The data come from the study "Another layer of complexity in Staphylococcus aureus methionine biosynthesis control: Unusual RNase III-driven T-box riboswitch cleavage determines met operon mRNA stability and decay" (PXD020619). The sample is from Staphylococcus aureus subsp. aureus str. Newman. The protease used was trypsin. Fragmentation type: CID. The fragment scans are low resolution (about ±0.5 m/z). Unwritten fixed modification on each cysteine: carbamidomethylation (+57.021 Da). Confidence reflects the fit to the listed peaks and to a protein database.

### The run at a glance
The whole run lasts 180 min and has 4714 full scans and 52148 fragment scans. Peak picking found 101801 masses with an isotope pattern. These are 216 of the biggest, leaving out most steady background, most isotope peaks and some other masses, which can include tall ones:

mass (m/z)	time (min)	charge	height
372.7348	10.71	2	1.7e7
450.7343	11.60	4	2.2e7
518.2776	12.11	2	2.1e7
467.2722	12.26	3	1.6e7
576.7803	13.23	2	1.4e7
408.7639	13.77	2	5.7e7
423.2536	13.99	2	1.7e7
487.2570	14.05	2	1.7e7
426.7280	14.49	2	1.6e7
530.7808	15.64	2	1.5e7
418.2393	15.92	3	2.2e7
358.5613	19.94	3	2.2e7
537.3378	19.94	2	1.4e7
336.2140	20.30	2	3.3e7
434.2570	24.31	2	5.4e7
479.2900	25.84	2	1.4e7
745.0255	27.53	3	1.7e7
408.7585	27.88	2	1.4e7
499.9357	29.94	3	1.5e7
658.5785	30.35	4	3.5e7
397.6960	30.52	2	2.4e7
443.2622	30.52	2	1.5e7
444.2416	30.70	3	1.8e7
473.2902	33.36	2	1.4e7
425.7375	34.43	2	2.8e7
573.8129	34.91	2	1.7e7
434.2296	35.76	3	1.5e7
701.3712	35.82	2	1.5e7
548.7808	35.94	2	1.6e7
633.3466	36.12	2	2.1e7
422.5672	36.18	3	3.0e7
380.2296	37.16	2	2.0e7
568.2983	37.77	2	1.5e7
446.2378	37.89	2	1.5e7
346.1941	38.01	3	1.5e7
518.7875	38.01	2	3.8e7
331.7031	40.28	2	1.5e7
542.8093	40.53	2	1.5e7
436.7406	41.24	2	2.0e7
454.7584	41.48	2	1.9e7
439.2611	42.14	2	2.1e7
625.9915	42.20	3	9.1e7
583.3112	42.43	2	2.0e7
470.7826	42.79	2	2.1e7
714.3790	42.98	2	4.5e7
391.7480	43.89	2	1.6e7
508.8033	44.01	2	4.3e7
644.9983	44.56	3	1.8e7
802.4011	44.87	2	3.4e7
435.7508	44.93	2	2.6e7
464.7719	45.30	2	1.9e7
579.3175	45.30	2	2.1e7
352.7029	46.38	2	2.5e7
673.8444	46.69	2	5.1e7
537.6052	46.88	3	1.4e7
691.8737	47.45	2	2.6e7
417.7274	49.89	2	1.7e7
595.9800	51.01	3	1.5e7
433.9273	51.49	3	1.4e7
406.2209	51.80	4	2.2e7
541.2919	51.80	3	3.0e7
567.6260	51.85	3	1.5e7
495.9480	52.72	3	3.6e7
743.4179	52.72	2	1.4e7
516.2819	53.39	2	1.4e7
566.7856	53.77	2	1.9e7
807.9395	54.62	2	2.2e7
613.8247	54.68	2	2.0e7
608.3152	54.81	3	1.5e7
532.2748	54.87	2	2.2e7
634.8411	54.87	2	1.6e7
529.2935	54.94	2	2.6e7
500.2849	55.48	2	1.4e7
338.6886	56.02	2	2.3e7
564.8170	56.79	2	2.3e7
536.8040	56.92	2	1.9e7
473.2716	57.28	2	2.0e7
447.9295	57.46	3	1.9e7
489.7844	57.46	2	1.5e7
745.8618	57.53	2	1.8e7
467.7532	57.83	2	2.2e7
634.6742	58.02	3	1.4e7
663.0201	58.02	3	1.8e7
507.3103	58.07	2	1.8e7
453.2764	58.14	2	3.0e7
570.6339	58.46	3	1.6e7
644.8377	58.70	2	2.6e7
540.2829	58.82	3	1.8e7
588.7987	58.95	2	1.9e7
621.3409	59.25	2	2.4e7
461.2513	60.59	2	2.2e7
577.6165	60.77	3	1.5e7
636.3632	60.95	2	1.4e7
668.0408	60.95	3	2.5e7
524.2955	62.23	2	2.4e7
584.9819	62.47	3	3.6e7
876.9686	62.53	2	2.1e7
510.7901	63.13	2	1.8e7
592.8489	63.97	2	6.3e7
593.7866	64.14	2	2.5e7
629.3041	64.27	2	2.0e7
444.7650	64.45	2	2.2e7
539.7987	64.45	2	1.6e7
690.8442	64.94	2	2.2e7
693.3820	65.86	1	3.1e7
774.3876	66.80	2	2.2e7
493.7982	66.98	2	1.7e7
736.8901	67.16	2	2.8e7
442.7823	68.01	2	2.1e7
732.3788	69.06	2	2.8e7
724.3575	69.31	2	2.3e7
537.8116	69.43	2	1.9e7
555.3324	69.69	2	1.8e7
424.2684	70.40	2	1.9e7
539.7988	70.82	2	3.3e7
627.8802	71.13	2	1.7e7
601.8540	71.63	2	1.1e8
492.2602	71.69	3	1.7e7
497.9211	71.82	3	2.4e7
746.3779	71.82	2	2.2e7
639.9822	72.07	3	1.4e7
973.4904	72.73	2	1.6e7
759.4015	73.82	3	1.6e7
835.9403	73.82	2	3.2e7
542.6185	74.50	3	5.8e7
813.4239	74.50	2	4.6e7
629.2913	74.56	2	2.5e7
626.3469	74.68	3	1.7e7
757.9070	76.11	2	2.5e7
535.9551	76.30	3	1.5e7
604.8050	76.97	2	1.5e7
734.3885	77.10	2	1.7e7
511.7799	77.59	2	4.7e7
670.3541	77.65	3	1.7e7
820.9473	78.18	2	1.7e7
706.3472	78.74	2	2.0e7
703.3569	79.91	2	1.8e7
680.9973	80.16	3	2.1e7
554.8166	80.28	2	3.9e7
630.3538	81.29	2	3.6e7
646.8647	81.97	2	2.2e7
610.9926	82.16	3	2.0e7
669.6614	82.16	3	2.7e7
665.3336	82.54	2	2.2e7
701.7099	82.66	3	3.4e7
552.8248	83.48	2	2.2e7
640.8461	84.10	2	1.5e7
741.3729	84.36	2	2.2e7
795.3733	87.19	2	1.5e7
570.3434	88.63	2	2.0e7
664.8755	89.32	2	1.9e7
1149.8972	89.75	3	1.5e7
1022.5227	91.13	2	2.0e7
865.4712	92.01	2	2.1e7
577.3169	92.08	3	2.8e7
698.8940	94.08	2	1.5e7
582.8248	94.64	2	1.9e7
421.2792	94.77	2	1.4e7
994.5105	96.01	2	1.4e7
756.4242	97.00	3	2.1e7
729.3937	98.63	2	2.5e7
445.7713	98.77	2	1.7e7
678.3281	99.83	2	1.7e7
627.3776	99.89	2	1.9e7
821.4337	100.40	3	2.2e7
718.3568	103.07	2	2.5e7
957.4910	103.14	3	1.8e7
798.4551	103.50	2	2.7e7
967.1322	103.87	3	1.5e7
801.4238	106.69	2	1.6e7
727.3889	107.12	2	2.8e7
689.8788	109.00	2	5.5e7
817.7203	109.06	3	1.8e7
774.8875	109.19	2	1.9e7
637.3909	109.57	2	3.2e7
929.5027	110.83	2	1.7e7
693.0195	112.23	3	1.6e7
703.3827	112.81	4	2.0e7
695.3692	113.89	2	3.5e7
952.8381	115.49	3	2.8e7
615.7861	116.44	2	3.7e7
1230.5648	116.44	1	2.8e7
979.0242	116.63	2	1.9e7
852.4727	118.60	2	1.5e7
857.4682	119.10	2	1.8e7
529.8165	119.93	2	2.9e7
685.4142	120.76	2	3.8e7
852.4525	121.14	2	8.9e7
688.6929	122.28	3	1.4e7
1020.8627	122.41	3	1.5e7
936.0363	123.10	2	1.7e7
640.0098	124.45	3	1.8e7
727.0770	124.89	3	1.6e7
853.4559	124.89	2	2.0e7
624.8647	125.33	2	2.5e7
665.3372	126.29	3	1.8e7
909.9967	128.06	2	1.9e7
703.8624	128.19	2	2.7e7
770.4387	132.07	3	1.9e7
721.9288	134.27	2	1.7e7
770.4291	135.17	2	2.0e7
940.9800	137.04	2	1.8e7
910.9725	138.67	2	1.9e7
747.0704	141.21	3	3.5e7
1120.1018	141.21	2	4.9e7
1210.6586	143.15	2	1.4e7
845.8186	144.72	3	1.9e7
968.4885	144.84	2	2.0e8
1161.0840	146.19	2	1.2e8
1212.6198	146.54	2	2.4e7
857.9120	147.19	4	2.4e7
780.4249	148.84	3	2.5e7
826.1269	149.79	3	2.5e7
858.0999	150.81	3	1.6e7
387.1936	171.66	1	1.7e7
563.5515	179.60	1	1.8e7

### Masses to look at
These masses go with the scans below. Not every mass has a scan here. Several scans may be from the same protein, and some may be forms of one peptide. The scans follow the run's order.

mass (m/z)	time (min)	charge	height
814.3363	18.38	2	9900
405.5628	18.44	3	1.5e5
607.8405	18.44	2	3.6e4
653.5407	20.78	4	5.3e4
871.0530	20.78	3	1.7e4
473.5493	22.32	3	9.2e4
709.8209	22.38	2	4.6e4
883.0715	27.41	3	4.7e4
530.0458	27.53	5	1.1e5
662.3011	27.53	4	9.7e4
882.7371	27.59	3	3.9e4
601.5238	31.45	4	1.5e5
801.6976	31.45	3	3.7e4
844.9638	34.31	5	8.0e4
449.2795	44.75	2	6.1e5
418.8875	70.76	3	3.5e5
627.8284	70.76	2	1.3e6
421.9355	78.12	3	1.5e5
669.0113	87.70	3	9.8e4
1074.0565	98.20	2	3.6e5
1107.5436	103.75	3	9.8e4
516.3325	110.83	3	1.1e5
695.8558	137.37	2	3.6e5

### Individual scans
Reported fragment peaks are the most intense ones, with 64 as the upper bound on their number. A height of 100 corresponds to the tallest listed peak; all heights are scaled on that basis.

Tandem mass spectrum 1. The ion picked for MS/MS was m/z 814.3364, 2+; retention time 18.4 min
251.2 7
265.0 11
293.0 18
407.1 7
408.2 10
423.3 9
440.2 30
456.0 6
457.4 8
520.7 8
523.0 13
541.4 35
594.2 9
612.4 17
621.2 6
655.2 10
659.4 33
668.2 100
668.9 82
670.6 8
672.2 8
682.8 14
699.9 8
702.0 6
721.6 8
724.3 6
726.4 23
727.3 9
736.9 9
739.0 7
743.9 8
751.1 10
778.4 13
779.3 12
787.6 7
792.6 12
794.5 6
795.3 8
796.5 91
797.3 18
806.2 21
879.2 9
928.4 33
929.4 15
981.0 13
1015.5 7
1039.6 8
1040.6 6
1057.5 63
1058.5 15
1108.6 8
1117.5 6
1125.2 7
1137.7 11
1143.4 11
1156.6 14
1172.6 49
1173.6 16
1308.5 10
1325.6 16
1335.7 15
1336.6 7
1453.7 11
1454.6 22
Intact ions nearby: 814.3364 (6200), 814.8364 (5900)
Identified fragments: a(2) = 265.0; b(2) = 293.0; y(7)(2+) = 407.1; y(3)-NH3 = 423.3; y(3) = 440.2; y(4) = 541.4; y(5) = 612.4; y(11)-H2O(2+) = 659.4; y(11)(2+) = 668.2; a(5) = 672.2; y(6) = 726.4; y(6)+i = 727.3; y(7)-H2O = 795.3; y(8) = 928.4; y(8)+i = 929.4; y(9)-H2O = 1039.6; y(9) = 1057.5; y(9)+i = 1058.5; y(10) = 1172.6; y(10)+i = 1173.6; b(11)-NH3 = 1308.5; b(11) = 1325.6; y(11) = 1335.7; y(11)+i = 1336.6; b(12) = 1453.7
Rank 1: YEYDEDSNATHQR [confident]

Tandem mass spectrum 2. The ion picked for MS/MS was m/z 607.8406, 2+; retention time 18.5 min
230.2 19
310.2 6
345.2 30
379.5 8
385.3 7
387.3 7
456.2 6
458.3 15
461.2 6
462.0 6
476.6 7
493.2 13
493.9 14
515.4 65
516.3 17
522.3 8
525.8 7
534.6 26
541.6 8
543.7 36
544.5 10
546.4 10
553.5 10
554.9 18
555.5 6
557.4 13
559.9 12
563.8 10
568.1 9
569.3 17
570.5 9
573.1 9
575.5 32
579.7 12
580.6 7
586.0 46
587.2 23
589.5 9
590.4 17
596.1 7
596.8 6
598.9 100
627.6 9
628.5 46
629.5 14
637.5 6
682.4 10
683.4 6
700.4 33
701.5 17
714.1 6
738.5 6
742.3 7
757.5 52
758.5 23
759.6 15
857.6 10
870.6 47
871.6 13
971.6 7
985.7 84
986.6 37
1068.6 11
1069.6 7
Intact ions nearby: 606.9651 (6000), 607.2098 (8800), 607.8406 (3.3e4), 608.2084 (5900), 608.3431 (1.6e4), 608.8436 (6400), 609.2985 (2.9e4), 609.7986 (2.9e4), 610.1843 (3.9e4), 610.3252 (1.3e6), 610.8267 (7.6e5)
Identified fragments: b(2) = 230.2; b(3) = 345.2; y(6)(2+) = 379.5; b(4) = 458.3; y(4) = 515.4; y(4)+i = 516.3; y(9)(2+) = 557.4; b(5)-H2O = 569.3; p-H2O(2+) = 598.9; y(5) = 628.5; y(5)+i = 629.5; b(6)-H2O = 682.4; b(6) = 700.4; b(6)+i = 701.5; y(6) = 757.5; y(6)+i = 758.5; y(7) = 870.6; y(7)+i = 871.6; y(8) = 985.7; y(8)+i = 986.6; b(9) = 1068.6; b(9)+i = 1069.6
Rank 1: TKDIEIPRDK [confident]

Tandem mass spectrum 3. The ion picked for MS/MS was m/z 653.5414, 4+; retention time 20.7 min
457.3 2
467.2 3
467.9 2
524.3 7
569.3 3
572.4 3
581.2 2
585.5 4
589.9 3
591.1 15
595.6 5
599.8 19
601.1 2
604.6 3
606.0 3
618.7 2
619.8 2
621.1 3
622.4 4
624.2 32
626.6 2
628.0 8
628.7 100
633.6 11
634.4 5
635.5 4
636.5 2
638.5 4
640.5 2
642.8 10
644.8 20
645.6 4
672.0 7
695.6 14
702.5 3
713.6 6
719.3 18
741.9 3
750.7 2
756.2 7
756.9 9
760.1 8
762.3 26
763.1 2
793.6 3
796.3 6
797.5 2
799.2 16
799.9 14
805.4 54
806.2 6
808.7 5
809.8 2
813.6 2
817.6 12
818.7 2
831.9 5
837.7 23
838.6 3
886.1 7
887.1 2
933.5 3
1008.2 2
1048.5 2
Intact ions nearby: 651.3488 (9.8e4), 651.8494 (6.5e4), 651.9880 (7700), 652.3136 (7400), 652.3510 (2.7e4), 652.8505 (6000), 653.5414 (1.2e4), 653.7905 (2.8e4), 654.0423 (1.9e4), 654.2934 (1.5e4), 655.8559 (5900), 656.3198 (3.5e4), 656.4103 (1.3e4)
Identified fragments: b(4) = 457.3; y(14)(3+) = 591.1; y(17)(3+) = 695.6; y(11)(2+) = 702.5; y(18)(3+) or b(13)(2+) = 719.3; y(12)(2+) = 760.1; y(19)(3+) = 762.3; y(6) = 796.3; y(6)+i = 797.5; y(20)(3+) = 805.4; y(13)(2+) = 817.6; y(21)(3+) = 837.7; y(14)(2+) = 886.1; y(7) = 933.5
Rank 1: TPEEAALEHDDNNKNHYNENTR [confident]

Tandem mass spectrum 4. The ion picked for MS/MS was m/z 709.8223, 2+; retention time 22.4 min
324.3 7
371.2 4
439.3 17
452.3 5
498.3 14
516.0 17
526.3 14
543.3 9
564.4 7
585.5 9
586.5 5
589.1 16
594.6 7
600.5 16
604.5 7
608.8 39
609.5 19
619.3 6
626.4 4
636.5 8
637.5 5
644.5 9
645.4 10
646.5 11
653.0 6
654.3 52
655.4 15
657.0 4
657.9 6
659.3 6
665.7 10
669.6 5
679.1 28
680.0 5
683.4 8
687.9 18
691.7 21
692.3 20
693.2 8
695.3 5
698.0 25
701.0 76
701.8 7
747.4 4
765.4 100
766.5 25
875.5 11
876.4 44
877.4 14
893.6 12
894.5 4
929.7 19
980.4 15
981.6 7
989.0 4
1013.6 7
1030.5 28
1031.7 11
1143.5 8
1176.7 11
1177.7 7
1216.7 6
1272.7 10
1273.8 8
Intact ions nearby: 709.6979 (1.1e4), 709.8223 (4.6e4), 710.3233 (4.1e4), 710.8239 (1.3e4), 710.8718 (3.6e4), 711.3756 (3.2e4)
Identified fragments: b(3)-H2O = 371.2; y(3) = 439.3; a(4) = 498.3; y(8)(2+) = 516.0; b(4) = 526.3; y(9)(2+) = 608.8; a(5) = 626.4; b(5) = 654.3; b(5)+i = 655.4; y(10)(2+) = 659.3; p-H2O(2+) = 701.0; y(6)-H2O = 747.4; y(6) = 765.4; y(6)+i = 766.5; y(7)-NH3 = 876.4; y(7)-NH3+i = 877.4; b(8) = 980.4; b(8)+i = 981.6; y(8) = 1030.5; b(9) = 1143.5; y(9) = 1216.7; b(10) = 1272.7; b(10)+i = 1273.8
Rank 1: TTWHQPNDYEK [confident]

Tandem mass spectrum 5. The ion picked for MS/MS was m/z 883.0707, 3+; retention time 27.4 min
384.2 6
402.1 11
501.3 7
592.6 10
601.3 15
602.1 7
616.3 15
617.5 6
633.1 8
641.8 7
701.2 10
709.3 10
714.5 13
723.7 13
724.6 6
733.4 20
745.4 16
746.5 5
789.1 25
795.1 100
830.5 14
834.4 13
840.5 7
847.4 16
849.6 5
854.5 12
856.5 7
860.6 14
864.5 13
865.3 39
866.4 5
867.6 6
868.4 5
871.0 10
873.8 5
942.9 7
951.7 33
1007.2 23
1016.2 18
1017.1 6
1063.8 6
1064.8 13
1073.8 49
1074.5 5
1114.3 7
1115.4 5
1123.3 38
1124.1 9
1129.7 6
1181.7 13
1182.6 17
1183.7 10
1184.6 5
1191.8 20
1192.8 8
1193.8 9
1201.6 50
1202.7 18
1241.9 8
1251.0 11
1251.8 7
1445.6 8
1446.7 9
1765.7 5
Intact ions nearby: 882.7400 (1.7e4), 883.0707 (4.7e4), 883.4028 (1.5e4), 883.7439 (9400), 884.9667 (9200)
Identified fragments: b(3)-H2O = 384.2; b(3) = 402.1; b(4) = 501.3; y(10)(2+) = 601.3; b(5) = 616.3; b(11)-H2O(2+) = 633.1; b(11)(2+) = 641.8; b(12)-H2O(2+) = 714.5; b(12)(2+) = 723.7; y(12)(2+) = 733.4; y(6) or b(6) = 745.4; y(20)(3+) = 795.1; y(14)(2+) or b(21)(3+) = 834.4; a(7) = 854.5; y(7) = 860.6; b(7)-H2O = 864.5; y(16)(2+) or b(16)(2+) = 951.7; y(17)-H2O(2+) or b(17)-NH3(2+) = 1007.2; y(17)(2+) = 1016.2; y(18)(2+) = 1073.8; y(19)(2+) = 1123.3; b(10) = 1181.7; y(20)-H2O(2+) = 1182.6; y(20)(2+) = 1191.8; y(10) = 1201.6; y(10)+i = 1202.7; b(21)(2+) = 1251.0; b(12) = 1445.6
Rank 1: TYHVDEHPSDTYPEDDKNIKDK via the M+1 peak [confident]

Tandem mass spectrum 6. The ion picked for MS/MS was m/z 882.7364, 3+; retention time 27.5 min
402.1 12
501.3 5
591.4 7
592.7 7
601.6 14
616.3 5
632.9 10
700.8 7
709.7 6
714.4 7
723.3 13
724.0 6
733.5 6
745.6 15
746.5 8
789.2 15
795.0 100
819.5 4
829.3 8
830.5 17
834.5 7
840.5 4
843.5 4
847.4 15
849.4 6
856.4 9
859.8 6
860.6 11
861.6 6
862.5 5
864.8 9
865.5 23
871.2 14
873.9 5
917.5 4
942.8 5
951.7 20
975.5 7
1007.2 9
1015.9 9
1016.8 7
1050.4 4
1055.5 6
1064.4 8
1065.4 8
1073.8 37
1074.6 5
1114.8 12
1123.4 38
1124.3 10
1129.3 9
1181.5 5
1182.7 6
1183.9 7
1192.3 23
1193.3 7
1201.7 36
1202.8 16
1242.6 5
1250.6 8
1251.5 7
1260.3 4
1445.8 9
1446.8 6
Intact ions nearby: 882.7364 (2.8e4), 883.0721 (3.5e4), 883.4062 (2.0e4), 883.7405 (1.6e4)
Identified fragments: b(3) = 402.1; b(4) = 501.3; b(10)(2+) = 591.4; y(10)(2+) = 601.6; b(5) = 616.3; b(11)-H2O(2+) = 632.9; b(12)(2+) = 723.3; y(12)(2+) = 733.5; y(6) = 745.6; y(6)+i = 746.5; y(20)(3+) = 795.0; y(7) = 860.6; y(7)+i = 861.6; b(16)(2+) or y(16)(2+) = 951.7; y(8) = 975.5; b(17)(2+) or y(17)(2+) = 1015.9; y(18)(2+) = 1073.8; y(19)(2+) = 1123.4; b(19)(2+) = 1129.3; b(10) = 1181.5; y(10) = 1201.7; y(10)+i = 1202.8; b(21)(2+) = 1250.6; b(12) = 1445.8; b(12)+i = 1446.8
Rank 1: TYHVDEHPSDTYPEDDKNIKDK [confident]

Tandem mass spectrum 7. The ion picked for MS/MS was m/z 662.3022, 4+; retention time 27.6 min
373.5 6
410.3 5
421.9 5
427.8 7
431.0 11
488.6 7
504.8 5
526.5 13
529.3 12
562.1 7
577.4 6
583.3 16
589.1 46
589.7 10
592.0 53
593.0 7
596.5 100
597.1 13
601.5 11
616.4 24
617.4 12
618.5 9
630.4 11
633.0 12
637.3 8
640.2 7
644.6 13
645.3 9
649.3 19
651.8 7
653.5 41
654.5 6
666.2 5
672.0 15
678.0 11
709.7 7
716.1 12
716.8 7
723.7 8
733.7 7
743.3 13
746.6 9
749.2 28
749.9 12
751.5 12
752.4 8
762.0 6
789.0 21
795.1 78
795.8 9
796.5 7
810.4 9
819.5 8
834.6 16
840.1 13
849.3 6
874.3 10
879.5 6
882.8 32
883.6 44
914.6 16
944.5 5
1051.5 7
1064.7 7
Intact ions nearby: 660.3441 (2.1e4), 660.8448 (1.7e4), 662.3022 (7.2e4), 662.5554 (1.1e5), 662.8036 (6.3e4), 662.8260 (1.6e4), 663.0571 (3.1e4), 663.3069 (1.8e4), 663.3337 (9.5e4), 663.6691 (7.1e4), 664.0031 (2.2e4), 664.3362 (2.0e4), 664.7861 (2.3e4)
The same neutral mass as scan 6, at another charge and at about the same time. Recurring here: scan 6's b(5), y(10)(2+), y(12)(2+) and y(20)(3+).
Identified fragments: y(7)(2+) = 431.0; y(15)(3+) = 589.1; b(15)(3+) = 596.5; y(10)(2+) = 601.5; b(5) = 616.4; b(11)-H2O(2+) = 633.0; y(12)(2+) = 733.7; y(20)(3+) = 795.1; y(14)(2+) = 834.6; y(15)(2+) = 882.8
Rank 1: TYHVDEHPSDTYPEDDKNIKDK [confident]

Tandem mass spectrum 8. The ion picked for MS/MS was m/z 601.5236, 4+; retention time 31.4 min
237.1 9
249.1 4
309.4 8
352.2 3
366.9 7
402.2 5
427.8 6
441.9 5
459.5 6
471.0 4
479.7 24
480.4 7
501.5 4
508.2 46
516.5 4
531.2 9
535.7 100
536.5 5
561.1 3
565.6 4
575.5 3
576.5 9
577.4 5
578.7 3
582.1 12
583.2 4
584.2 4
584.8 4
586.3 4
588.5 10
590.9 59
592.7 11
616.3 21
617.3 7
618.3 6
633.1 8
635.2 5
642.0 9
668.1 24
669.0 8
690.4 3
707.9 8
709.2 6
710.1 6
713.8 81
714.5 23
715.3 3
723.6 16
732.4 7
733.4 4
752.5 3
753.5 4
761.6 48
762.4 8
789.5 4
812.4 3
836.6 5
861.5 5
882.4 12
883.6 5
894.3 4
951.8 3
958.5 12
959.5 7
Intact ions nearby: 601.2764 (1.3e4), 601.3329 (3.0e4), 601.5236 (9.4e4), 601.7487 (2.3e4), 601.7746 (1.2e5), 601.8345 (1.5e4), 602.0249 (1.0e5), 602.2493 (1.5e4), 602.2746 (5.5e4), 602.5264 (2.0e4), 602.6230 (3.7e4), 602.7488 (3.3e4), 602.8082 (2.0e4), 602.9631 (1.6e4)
Relative to scan 7, the neutral mass is about 243.11 Da lighter. The peaks in common include scan 7's b(5). Shifted by that mass, divided by the ion's charge: that scan's y(10)(2+) to 479.7 (y(8)(2+) here), y(15)(2+) to 761.6 (y(13)(2+) here), y(15)(3+) to 508.2 (y(13)(3+) here), y(20)(3+) to 713.8 (y(18)(3+) here).
Identified fragments: a(2) = 237.1; b(3) = 402.2; y(8)(2+) = 479.7; y(13)(3+) = 508.2; y(15)-H2O(3+) or b(10)(2+) = 590.9; b(5) = 616.3; b(11)(2+) = 642.0; y(17)(3+) = 668.1; y(18)(3+) = 713.8; b(12)-H2O(2+) or y(6)-H2O = 714.5; b(12)(2+) = 723.6; y(6) = 732.4; y(6)+i = 733.4; y(13)(2+) = 761.6; y(7) = 861.5; b(7) = 882.4; b(7)+i = 883.6; y(8) = 958.5; y(8)+i = 959.5
Rank 1: TYHVDEHPSDTYPEDDKNIK [confident]

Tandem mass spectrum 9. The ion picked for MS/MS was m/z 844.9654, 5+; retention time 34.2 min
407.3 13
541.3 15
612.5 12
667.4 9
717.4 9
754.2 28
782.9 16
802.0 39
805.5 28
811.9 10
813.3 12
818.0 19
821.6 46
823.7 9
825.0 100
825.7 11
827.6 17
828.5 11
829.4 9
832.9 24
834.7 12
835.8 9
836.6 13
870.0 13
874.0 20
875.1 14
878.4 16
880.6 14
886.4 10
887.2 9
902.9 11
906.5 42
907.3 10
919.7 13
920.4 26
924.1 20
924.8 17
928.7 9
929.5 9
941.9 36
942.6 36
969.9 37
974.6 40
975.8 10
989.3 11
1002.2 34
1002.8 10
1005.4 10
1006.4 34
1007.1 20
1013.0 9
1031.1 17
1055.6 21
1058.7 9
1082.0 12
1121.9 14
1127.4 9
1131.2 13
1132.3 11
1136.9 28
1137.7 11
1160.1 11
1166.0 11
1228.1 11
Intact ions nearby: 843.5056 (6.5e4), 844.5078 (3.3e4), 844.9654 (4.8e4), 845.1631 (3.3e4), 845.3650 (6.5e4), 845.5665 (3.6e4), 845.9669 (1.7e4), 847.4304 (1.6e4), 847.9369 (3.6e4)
Identified fragments: y(7)(2+) = 407.3; y(4) = 541.3; y(5) = 612.5; b(14)(2+) = 782.9; y(7) or b(21)(3+) = 813.3
Rank 1: TPEEAALEHDDNNKNHYNENTRYEYDEDSNATHQR via the M+1 peak [possible] or TPEEAALEHDDNNKNHYNEN[Deamidated]TRYEYDEDSNATHQR [unlikely]

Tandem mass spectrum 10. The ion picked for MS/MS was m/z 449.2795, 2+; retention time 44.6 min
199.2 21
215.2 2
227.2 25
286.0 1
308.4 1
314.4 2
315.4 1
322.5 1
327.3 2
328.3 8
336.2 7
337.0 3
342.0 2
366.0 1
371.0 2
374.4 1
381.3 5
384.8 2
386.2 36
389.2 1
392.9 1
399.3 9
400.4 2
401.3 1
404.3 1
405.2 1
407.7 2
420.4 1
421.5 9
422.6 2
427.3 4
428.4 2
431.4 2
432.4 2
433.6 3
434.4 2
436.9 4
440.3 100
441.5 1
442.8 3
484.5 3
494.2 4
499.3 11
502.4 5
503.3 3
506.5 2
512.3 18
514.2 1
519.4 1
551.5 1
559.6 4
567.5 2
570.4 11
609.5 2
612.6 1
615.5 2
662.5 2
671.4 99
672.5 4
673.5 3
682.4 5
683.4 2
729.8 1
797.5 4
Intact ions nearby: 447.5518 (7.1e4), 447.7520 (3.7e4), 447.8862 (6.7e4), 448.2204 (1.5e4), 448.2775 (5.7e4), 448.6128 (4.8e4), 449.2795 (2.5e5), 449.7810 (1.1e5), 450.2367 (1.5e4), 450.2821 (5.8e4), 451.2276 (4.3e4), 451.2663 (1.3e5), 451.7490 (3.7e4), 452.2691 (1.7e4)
Identified fragments: a(2) = 199.2; b(2) = 227.2; b(3) = 328.3; y(6)(2+) = 336.2; b(4)-H2O = 381.3; y(3) = 386.2; b(4) = 399.3; b(4)+i = 400.4; p-H2O(2+) = 440.3; y(4) = 499.3; b(5) = 512.3; y(5) = 570.4; y(6) = 671.4; y(6)+i = 672.5
Rank 1: LITALPNR [confident]

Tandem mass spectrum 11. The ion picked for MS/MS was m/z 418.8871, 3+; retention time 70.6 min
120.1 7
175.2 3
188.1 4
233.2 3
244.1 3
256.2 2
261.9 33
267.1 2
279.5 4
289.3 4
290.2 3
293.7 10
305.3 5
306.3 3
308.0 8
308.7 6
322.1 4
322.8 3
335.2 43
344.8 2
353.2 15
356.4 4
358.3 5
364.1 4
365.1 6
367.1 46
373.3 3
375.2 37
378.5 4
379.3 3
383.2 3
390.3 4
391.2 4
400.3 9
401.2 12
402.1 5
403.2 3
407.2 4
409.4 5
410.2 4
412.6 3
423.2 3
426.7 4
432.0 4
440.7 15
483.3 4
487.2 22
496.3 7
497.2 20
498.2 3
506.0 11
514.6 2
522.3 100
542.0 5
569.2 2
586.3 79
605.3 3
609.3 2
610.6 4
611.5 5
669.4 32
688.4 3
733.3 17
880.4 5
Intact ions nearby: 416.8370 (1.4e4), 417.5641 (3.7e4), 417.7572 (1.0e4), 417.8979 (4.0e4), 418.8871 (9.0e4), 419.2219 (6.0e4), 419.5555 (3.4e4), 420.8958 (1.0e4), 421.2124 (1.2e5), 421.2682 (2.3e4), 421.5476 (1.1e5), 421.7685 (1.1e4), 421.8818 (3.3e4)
Identified fragments: F immonium = 120.1; y(1) = 175.2; y(4)(2+) = 261.9; b(5)(2+) = 293.7; y(5)(2+) = 335.2; b(6)(2+) = 367.1; y(3) = 375.2; b(7)(2+) = 440.7; b(4) = 487.2; b(8)(2+) or y(8)-H2O(2+) = 497.2; y(8)(2+) = 506.0; y(4) = 522.3; b(5) = 586.3; y(5) = 669.4; b(6) = 733.3; b(7) = 880.4
Rank 1: KDDQVFFLSR [confident]

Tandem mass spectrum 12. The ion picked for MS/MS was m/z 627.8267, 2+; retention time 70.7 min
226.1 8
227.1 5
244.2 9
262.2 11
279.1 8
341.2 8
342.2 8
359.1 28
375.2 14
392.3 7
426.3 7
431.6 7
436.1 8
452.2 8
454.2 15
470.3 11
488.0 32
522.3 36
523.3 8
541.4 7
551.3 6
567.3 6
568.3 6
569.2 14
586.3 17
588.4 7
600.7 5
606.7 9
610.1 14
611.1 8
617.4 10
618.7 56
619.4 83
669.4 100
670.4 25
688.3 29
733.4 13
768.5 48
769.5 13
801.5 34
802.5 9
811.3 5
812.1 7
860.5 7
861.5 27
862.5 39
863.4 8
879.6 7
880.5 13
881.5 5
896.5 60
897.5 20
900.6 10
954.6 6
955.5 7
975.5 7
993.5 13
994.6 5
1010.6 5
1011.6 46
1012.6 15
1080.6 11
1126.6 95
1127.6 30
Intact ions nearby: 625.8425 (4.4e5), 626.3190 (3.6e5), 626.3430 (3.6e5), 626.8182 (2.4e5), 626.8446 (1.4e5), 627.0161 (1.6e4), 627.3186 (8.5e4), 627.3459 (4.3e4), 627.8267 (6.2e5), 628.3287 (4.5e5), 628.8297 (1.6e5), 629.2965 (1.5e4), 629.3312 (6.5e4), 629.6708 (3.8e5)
Same neutral mass as scan 11, in a different charge state and at about the same time. The peaks in common include scan 11's b(5), b(6), b(7), y(3), y(4) and y(5).
Identified fragments: b(2)-H2O = 226.1; b(2) or y(2)-H2O = 244.2; y(2) = 262.2; b(3)-H2O = 341.2; b(3)-NH3 = 342.2; b(3) = 359.1; y(3) = 375.2; b(4)-NH3 = 470.3; y(4) = 522.3; y(4)+i = 523.3; b(5)-NH3 = 569.2; b(5) = 586.3; p-H2O(2+) = 618.7; y(5) = 669.4; y(5)+i = 670.4; b(6) = 733.4; y(6) = 768.5; y(6)+i = 769.5; b(7)-H2O = 862.5; y(7)-NH3 = 879.6; b(7) = 880.5; b(7)+i = 881.5; y(7) = 896.5; y(7)+i = 897.5; b(8)-H2O = 975.5; b(8) = 993.5; b(8)+i = 994.6; y(8) = 1011.6; y(8)+i = 1012.6; b(9) = 1080.6; y(9) = 1126.6; y(9)+i = 1127.6
Rank 1: KDDQVFFLSR [confident]

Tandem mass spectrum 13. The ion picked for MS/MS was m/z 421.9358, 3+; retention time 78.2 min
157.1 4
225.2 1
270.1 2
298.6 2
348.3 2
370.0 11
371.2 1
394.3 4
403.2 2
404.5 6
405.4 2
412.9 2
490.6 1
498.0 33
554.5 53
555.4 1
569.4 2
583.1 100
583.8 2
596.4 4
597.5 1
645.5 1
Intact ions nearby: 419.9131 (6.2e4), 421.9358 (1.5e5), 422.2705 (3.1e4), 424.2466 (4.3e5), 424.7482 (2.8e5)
Identified fragments: y(6)(2+) = 348.3; y(9)(3+) = 370.0; y(8)(2+) = 498.0; y(9)(2+) = 554.5; b(5) = 569.4; y(10)(2+) = 583.1; y(5) = 596.4; y(5)+i = 597.5
Rank 1: VGLWLVPKPVR [possible] or VGLWIVPKPVR [possible]

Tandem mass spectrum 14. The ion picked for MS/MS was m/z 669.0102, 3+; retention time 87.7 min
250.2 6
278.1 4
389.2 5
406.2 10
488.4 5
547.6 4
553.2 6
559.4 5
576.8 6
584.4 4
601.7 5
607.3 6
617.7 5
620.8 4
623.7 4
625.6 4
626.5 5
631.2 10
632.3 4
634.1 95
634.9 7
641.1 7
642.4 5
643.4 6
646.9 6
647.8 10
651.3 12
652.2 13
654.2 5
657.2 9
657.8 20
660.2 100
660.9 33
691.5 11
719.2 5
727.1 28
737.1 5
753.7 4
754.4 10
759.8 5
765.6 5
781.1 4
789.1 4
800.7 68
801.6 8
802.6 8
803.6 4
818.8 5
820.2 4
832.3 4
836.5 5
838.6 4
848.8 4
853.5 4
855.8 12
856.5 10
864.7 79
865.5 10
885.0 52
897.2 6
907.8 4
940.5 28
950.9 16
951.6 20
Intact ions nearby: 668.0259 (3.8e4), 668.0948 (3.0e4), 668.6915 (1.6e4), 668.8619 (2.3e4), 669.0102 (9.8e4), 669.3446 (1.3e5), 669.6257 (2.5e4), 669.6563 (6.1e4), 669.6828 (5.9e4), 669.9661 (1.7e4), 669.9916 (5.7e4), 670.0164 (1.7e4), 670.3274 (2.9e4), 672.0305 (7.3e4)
Identified fragments: a(2) = 250.2; b(2) = 278.1; b(3) = 406.2; b(4) = 553.2; y(10)(2+) = 584.4; b(5)-NH3 = 607.3; b(11)(2+) = 626.5; y(16)(3+) = 631.2; y(12)(2+) = 691.5; y(13)(2+) = 727.1; y(6) = 754.4; y(14)(2+) = 800.7; y(7) = 853.5; y(15)(2+) = 864.7
Rank 1: NYQFATLKGEVGQQFFK [confident]

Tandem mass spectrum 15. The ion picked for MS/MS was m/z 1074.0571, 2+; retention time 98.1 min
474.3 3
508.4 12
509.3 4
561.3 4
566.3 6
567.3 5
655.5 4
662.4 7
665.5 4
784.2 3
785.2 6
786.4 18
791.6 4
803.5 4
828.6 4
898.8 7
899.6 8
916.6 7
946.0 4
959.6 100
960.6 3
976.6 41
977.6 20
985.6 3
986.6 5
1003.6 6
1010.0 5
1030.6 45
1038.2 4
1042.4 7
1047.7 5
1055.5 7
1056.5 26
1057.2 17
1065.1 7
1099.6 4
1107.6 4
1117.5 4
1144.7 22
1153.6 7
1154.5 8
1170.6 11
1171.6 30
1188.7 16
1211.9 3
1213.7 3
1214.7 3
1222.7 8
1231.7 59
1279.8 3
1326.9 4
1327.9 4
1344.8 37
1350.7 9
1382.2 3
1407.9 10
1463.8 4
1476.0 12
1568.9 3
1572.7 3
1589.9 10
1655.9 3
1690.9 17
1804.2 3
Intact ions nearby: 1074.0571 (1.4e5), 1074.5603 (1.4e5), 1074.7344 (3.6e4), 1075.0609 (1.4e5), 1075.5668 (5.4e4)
Identified fragments: y(4) = 474.3; b(6)-NH3 = 655.5; y(6) = 662.4; b(7)-NH3 = 786.4; y(7) = 791.6; b(7) = 803.5; b(8)-NH3 = 899.6; b(8) = 916.6; y(9) = 959.6; y(9)+i = 960.6; b(9)-H2O = 985.6; b(9)-NH3 = 986.6; b(9) = 1003.6; y(19)(2+) = 1010.0; y(10) = 1030.6; p-H2O(2+) = 1065.1; b(10)-H2O = 1099.6; b(10) = 1117.5; y(11) = 1144.7; b(11)-H2O = 1170.6; b(11)-NH3 = 1171.6; b(11) = 1188.7; y(12)-H2O = 1213.7; y(12) = 1231.7; y(13)-H2O = 1326.9; y(13) = 1344.8; y(14) = 1476.0; b(15)-H2O = 1568.9; y(15) = 1589.9; b(16)-H2O = 1655.9; y(16) = 1690.9; y(17) = 1804.2
Rank 1: QSQITNMLSNAPAETSTLIK [confident]

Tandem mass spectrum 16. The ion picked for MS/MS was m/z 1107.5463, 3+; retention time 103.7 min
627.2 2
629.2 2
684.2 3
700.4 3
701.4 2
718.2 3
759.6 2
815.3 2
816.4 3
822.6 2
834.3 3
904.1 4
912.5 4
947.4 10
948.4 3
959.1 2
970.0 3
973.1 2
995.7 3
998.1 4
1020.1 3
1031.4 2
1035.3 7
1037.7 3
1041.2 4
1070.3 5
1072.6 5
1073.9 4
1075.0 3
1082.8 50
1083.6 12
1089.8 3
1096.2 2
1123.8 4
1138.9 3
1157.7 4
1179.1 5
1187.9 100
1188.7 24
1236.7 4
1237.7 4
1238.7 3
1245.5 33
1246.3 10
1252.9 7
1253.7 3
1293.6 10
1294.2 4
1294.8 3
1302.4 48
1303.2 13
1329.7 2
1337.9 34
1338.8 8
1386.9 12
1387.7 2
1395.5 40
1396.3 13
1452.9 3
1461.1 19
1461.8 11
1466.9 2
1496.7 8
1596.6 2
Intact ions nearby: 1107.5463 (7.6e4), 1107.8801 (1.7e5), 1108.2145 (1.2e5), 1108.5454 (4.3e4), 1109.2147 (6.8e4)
Identified fragments: b(7)-H2O = 700.4; y(15)(2+) = 822.6; y(16)(2+) = 904.1; b(9) = 947.4; b(9)+i = 948.4; y(9) = 995.7; y(10) or y(19)(2+) = 1082.8; b(11) = 1157.7; y(21)(2+) = 1187.9; b(12)-NH3 = 1237.7; b(12)-NH3+i = 1238.7; y(22)(2+) = 1245.5; y(12) = 1252.9; y(12)+i = 1253.7; y(23)-H2O(2+) or y(23)-NH3(2+) = 1293.6; y(23)(2+) = 1302.4; y(24)(2+) = 1337.9; y(25)(2+) = 1395.5; y(26)(2+) = 1461.1; b(14)-H2O or y(27)(2+) = 1496.7
Rank 1: ISEAMDANDPIPEMYYLDVASPGAERPIKK [confident]

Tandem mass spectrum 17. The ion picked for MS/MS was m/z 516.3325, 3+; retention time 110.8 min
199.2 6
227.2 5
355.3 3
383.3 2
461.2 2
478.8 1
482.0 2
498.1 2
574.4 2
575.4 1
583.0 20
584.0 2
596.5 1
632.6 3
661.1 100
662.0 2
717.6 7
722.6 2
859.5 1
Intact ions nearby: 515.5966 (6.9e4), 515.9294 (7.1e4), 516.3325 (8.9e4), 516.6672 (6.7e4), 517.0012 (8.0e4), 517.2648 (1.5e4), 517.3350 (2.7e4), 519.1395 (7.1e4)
Identified fragments: a(2) = 199.2; b(2) = 227.2; a(4) = 355.3; b(4) = 383.3; y(10)(2+) = 583.0; y(11)(2+) = 632.6; y(12)(2+) = 661.1; y(13)(2+) = 717.6
Rank 1: LLGVGLWLVPKPVR [possible] or LLGVGLWIVPKPVR [possible]

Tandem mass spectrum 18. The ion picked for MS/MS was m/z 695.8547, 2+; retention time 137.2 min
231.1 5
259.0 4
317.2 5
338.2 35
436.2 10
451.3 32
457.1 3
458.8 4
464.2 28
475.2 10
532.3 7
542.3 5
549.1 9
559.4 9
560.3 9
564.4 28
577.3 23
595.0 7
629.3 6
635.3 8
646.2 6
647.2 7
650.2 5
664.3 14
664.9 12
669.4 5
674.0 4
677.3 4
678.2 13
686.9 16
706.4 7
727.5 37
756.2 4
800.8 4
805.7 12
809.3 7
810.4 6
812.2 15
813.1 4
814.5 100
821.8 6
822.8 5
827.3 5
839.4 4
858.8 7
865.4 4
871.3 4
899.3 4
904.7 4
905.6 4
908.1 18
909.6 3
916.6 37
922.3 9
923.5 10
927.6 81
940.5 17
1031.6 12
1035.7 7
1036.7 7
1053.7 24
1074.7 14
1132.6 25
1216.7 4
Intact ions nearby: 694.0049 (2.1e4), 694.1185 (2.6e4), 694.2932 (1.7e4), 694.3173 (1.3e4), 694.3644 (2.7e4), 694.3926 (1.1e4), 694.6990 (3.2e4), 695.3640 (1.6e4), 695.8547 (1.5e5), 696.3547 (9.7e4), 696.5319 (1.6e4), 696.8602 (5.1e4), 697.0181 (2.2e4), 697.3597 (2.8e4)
Identified fragments: b(3) = 317.2; y(2) = 338.2; a(4) = 436.2; y(3) = 451.3; b(4) = 464.2; b(5)-H2O = 559.4; y(4) = 564.4; b(5) = 577.3; y(9)(2+) = 595.0; b(6)-NH3 = 647.2; b(6) = 664.3; p-H2O(2+) = 686.9; y(5) = 727.5; y(6) = 814.5; b(7) = 827.3; y(7)-H2O = 909.6; b(8)-NH3 = 923.5; y(7) = 927.6; b(8) = 940.5; b(9)-H2O = 1035.7; b(9) = 1053.7; y(8) = 1074.7; b(10) = 1216.7
Rank 1: DSNFLSYLIYR [confident]

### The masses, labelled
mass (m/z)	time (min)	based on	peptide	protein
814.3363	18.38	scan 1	YEYDEDSNATHQR	Ribonuclease BN (A0A0H3K978)
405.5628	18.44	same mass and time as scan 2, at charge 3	TKDIEIPRDK	rimP
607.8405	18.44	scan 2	TKDIEIPRDK	rimP
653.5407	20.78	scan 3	TPEEAALEHDDNNKNHYNENTR	Ribonuclease BN (A0A0H3K978)
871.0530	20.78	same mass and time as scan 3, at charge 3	TPEEAALEHDDNNKNHYNENTR	Ribonuclease BN (A0A0H3K978)
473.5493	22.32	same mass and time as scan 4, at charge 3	TTWHQPNDYEK	Thiol-disulphide oxidoreductase, DCC family protein (A0A0H3K9P4)
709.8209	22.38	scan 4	TTWHQPNDYEK	Thiol-disulphide oxidoreductase, DCC family protein (A0A0H3K9P4)
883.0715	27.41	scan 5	TYHVDEHPSDTYPEDDKNIKDK via the M+1 peak	Ribonuclease BN (A0A0H3K978)
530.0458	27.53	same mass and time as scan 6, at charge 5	TYHVDEHPSDTYPEDDKNIKDK	Ribonuclease BN (A0A0H3K978)
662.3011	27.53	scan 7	TYHVDEHPSDTYPEDDKNIKDK	Ribonuclease BN (A0A0H3K978)
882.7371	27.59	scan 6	TYHVDEHPSDTYPEDDKNIKDK	Ribonuclease BN (A0A0H3K978)
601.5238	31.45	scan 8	TYHVDEHPSDTYPEDDKNIK	Ribonuclease BN (A0A0H3K978)
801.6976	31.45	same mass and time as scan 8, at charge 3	TYHVDEHPSDTYPEDDKNIK	Ribonuclease BN (A0A0H3K978)
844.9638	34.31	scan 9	TPEEAALEHDDNNKNHYNENTRYEYDEDSNATHQR via the M+1 peak (uncertain)	Ribonuclease BN (A0A0H3K978), if the peptide is right
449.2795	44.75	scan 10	LITALPNR	Thiol-disulphide oxidoreductase, DCC family protein (A0A0H3K9P4)
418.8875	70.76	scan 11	KDDQVFFLSR	Ribonuclease BN (A0A0H3K978)
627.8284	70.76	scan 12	KDDQVFFLSR	Ribonuclease BN (A0A0H3K978)
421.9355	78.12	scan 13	VGLWLVPKPVR (I or L uncertain)	Thiol-disulphide oxidoreductase, DCC family protein (A0A0H3K9P4)
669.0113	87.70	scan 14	NYQFATLKGEVGQQFFK	Thiol-disulphide oxidoreductase, DCC family protein (A0A0H3K9P4)
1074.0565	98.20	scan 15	QSQITNMLSNAPAETSTLIK	Ribonuclease BN (A0A0H3K978)
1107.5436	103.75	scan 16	ISEAMDANDPIPEMYYLDVASPGAERPIKK	rimP
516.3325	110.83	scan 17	LLGVGLWLVPKPVR (I or L uncertain)	Thiol-disulphide oxidoreductase, DCC family protein (A0A0H3K9P4)
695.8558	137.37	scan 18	DSNFLSYLIYR	Ribonuclease BN (A0A0H3K978)

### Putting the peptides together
- Scans 1, 3, 5, 6, 7, 8, 11, 12, 15 and 18: 7 peptides of Ribonuclease BN (NWMN_1821, A0A0H3K978). These scans cover residues 51-60, 70-80, 119-138 and 341-397 of its 405 residues. Scan 9 may belong here too.
- Scans 2 and 16: 2 peptides of Ribosome maturation factor RimP (rimP, A6QGG5). These scans cover residues 59-88 and 136-145 of its 155 residues.
- Scans 4, 10, 13, 14 and 17: 5 peptides of Thiol-disulphide oxidoreductase, DCC family protein (NWMN_2044, A0A0H3K9P4). These scans cover residues 28-44, 73-80, 83-96 and 113-123 of its 137 residues.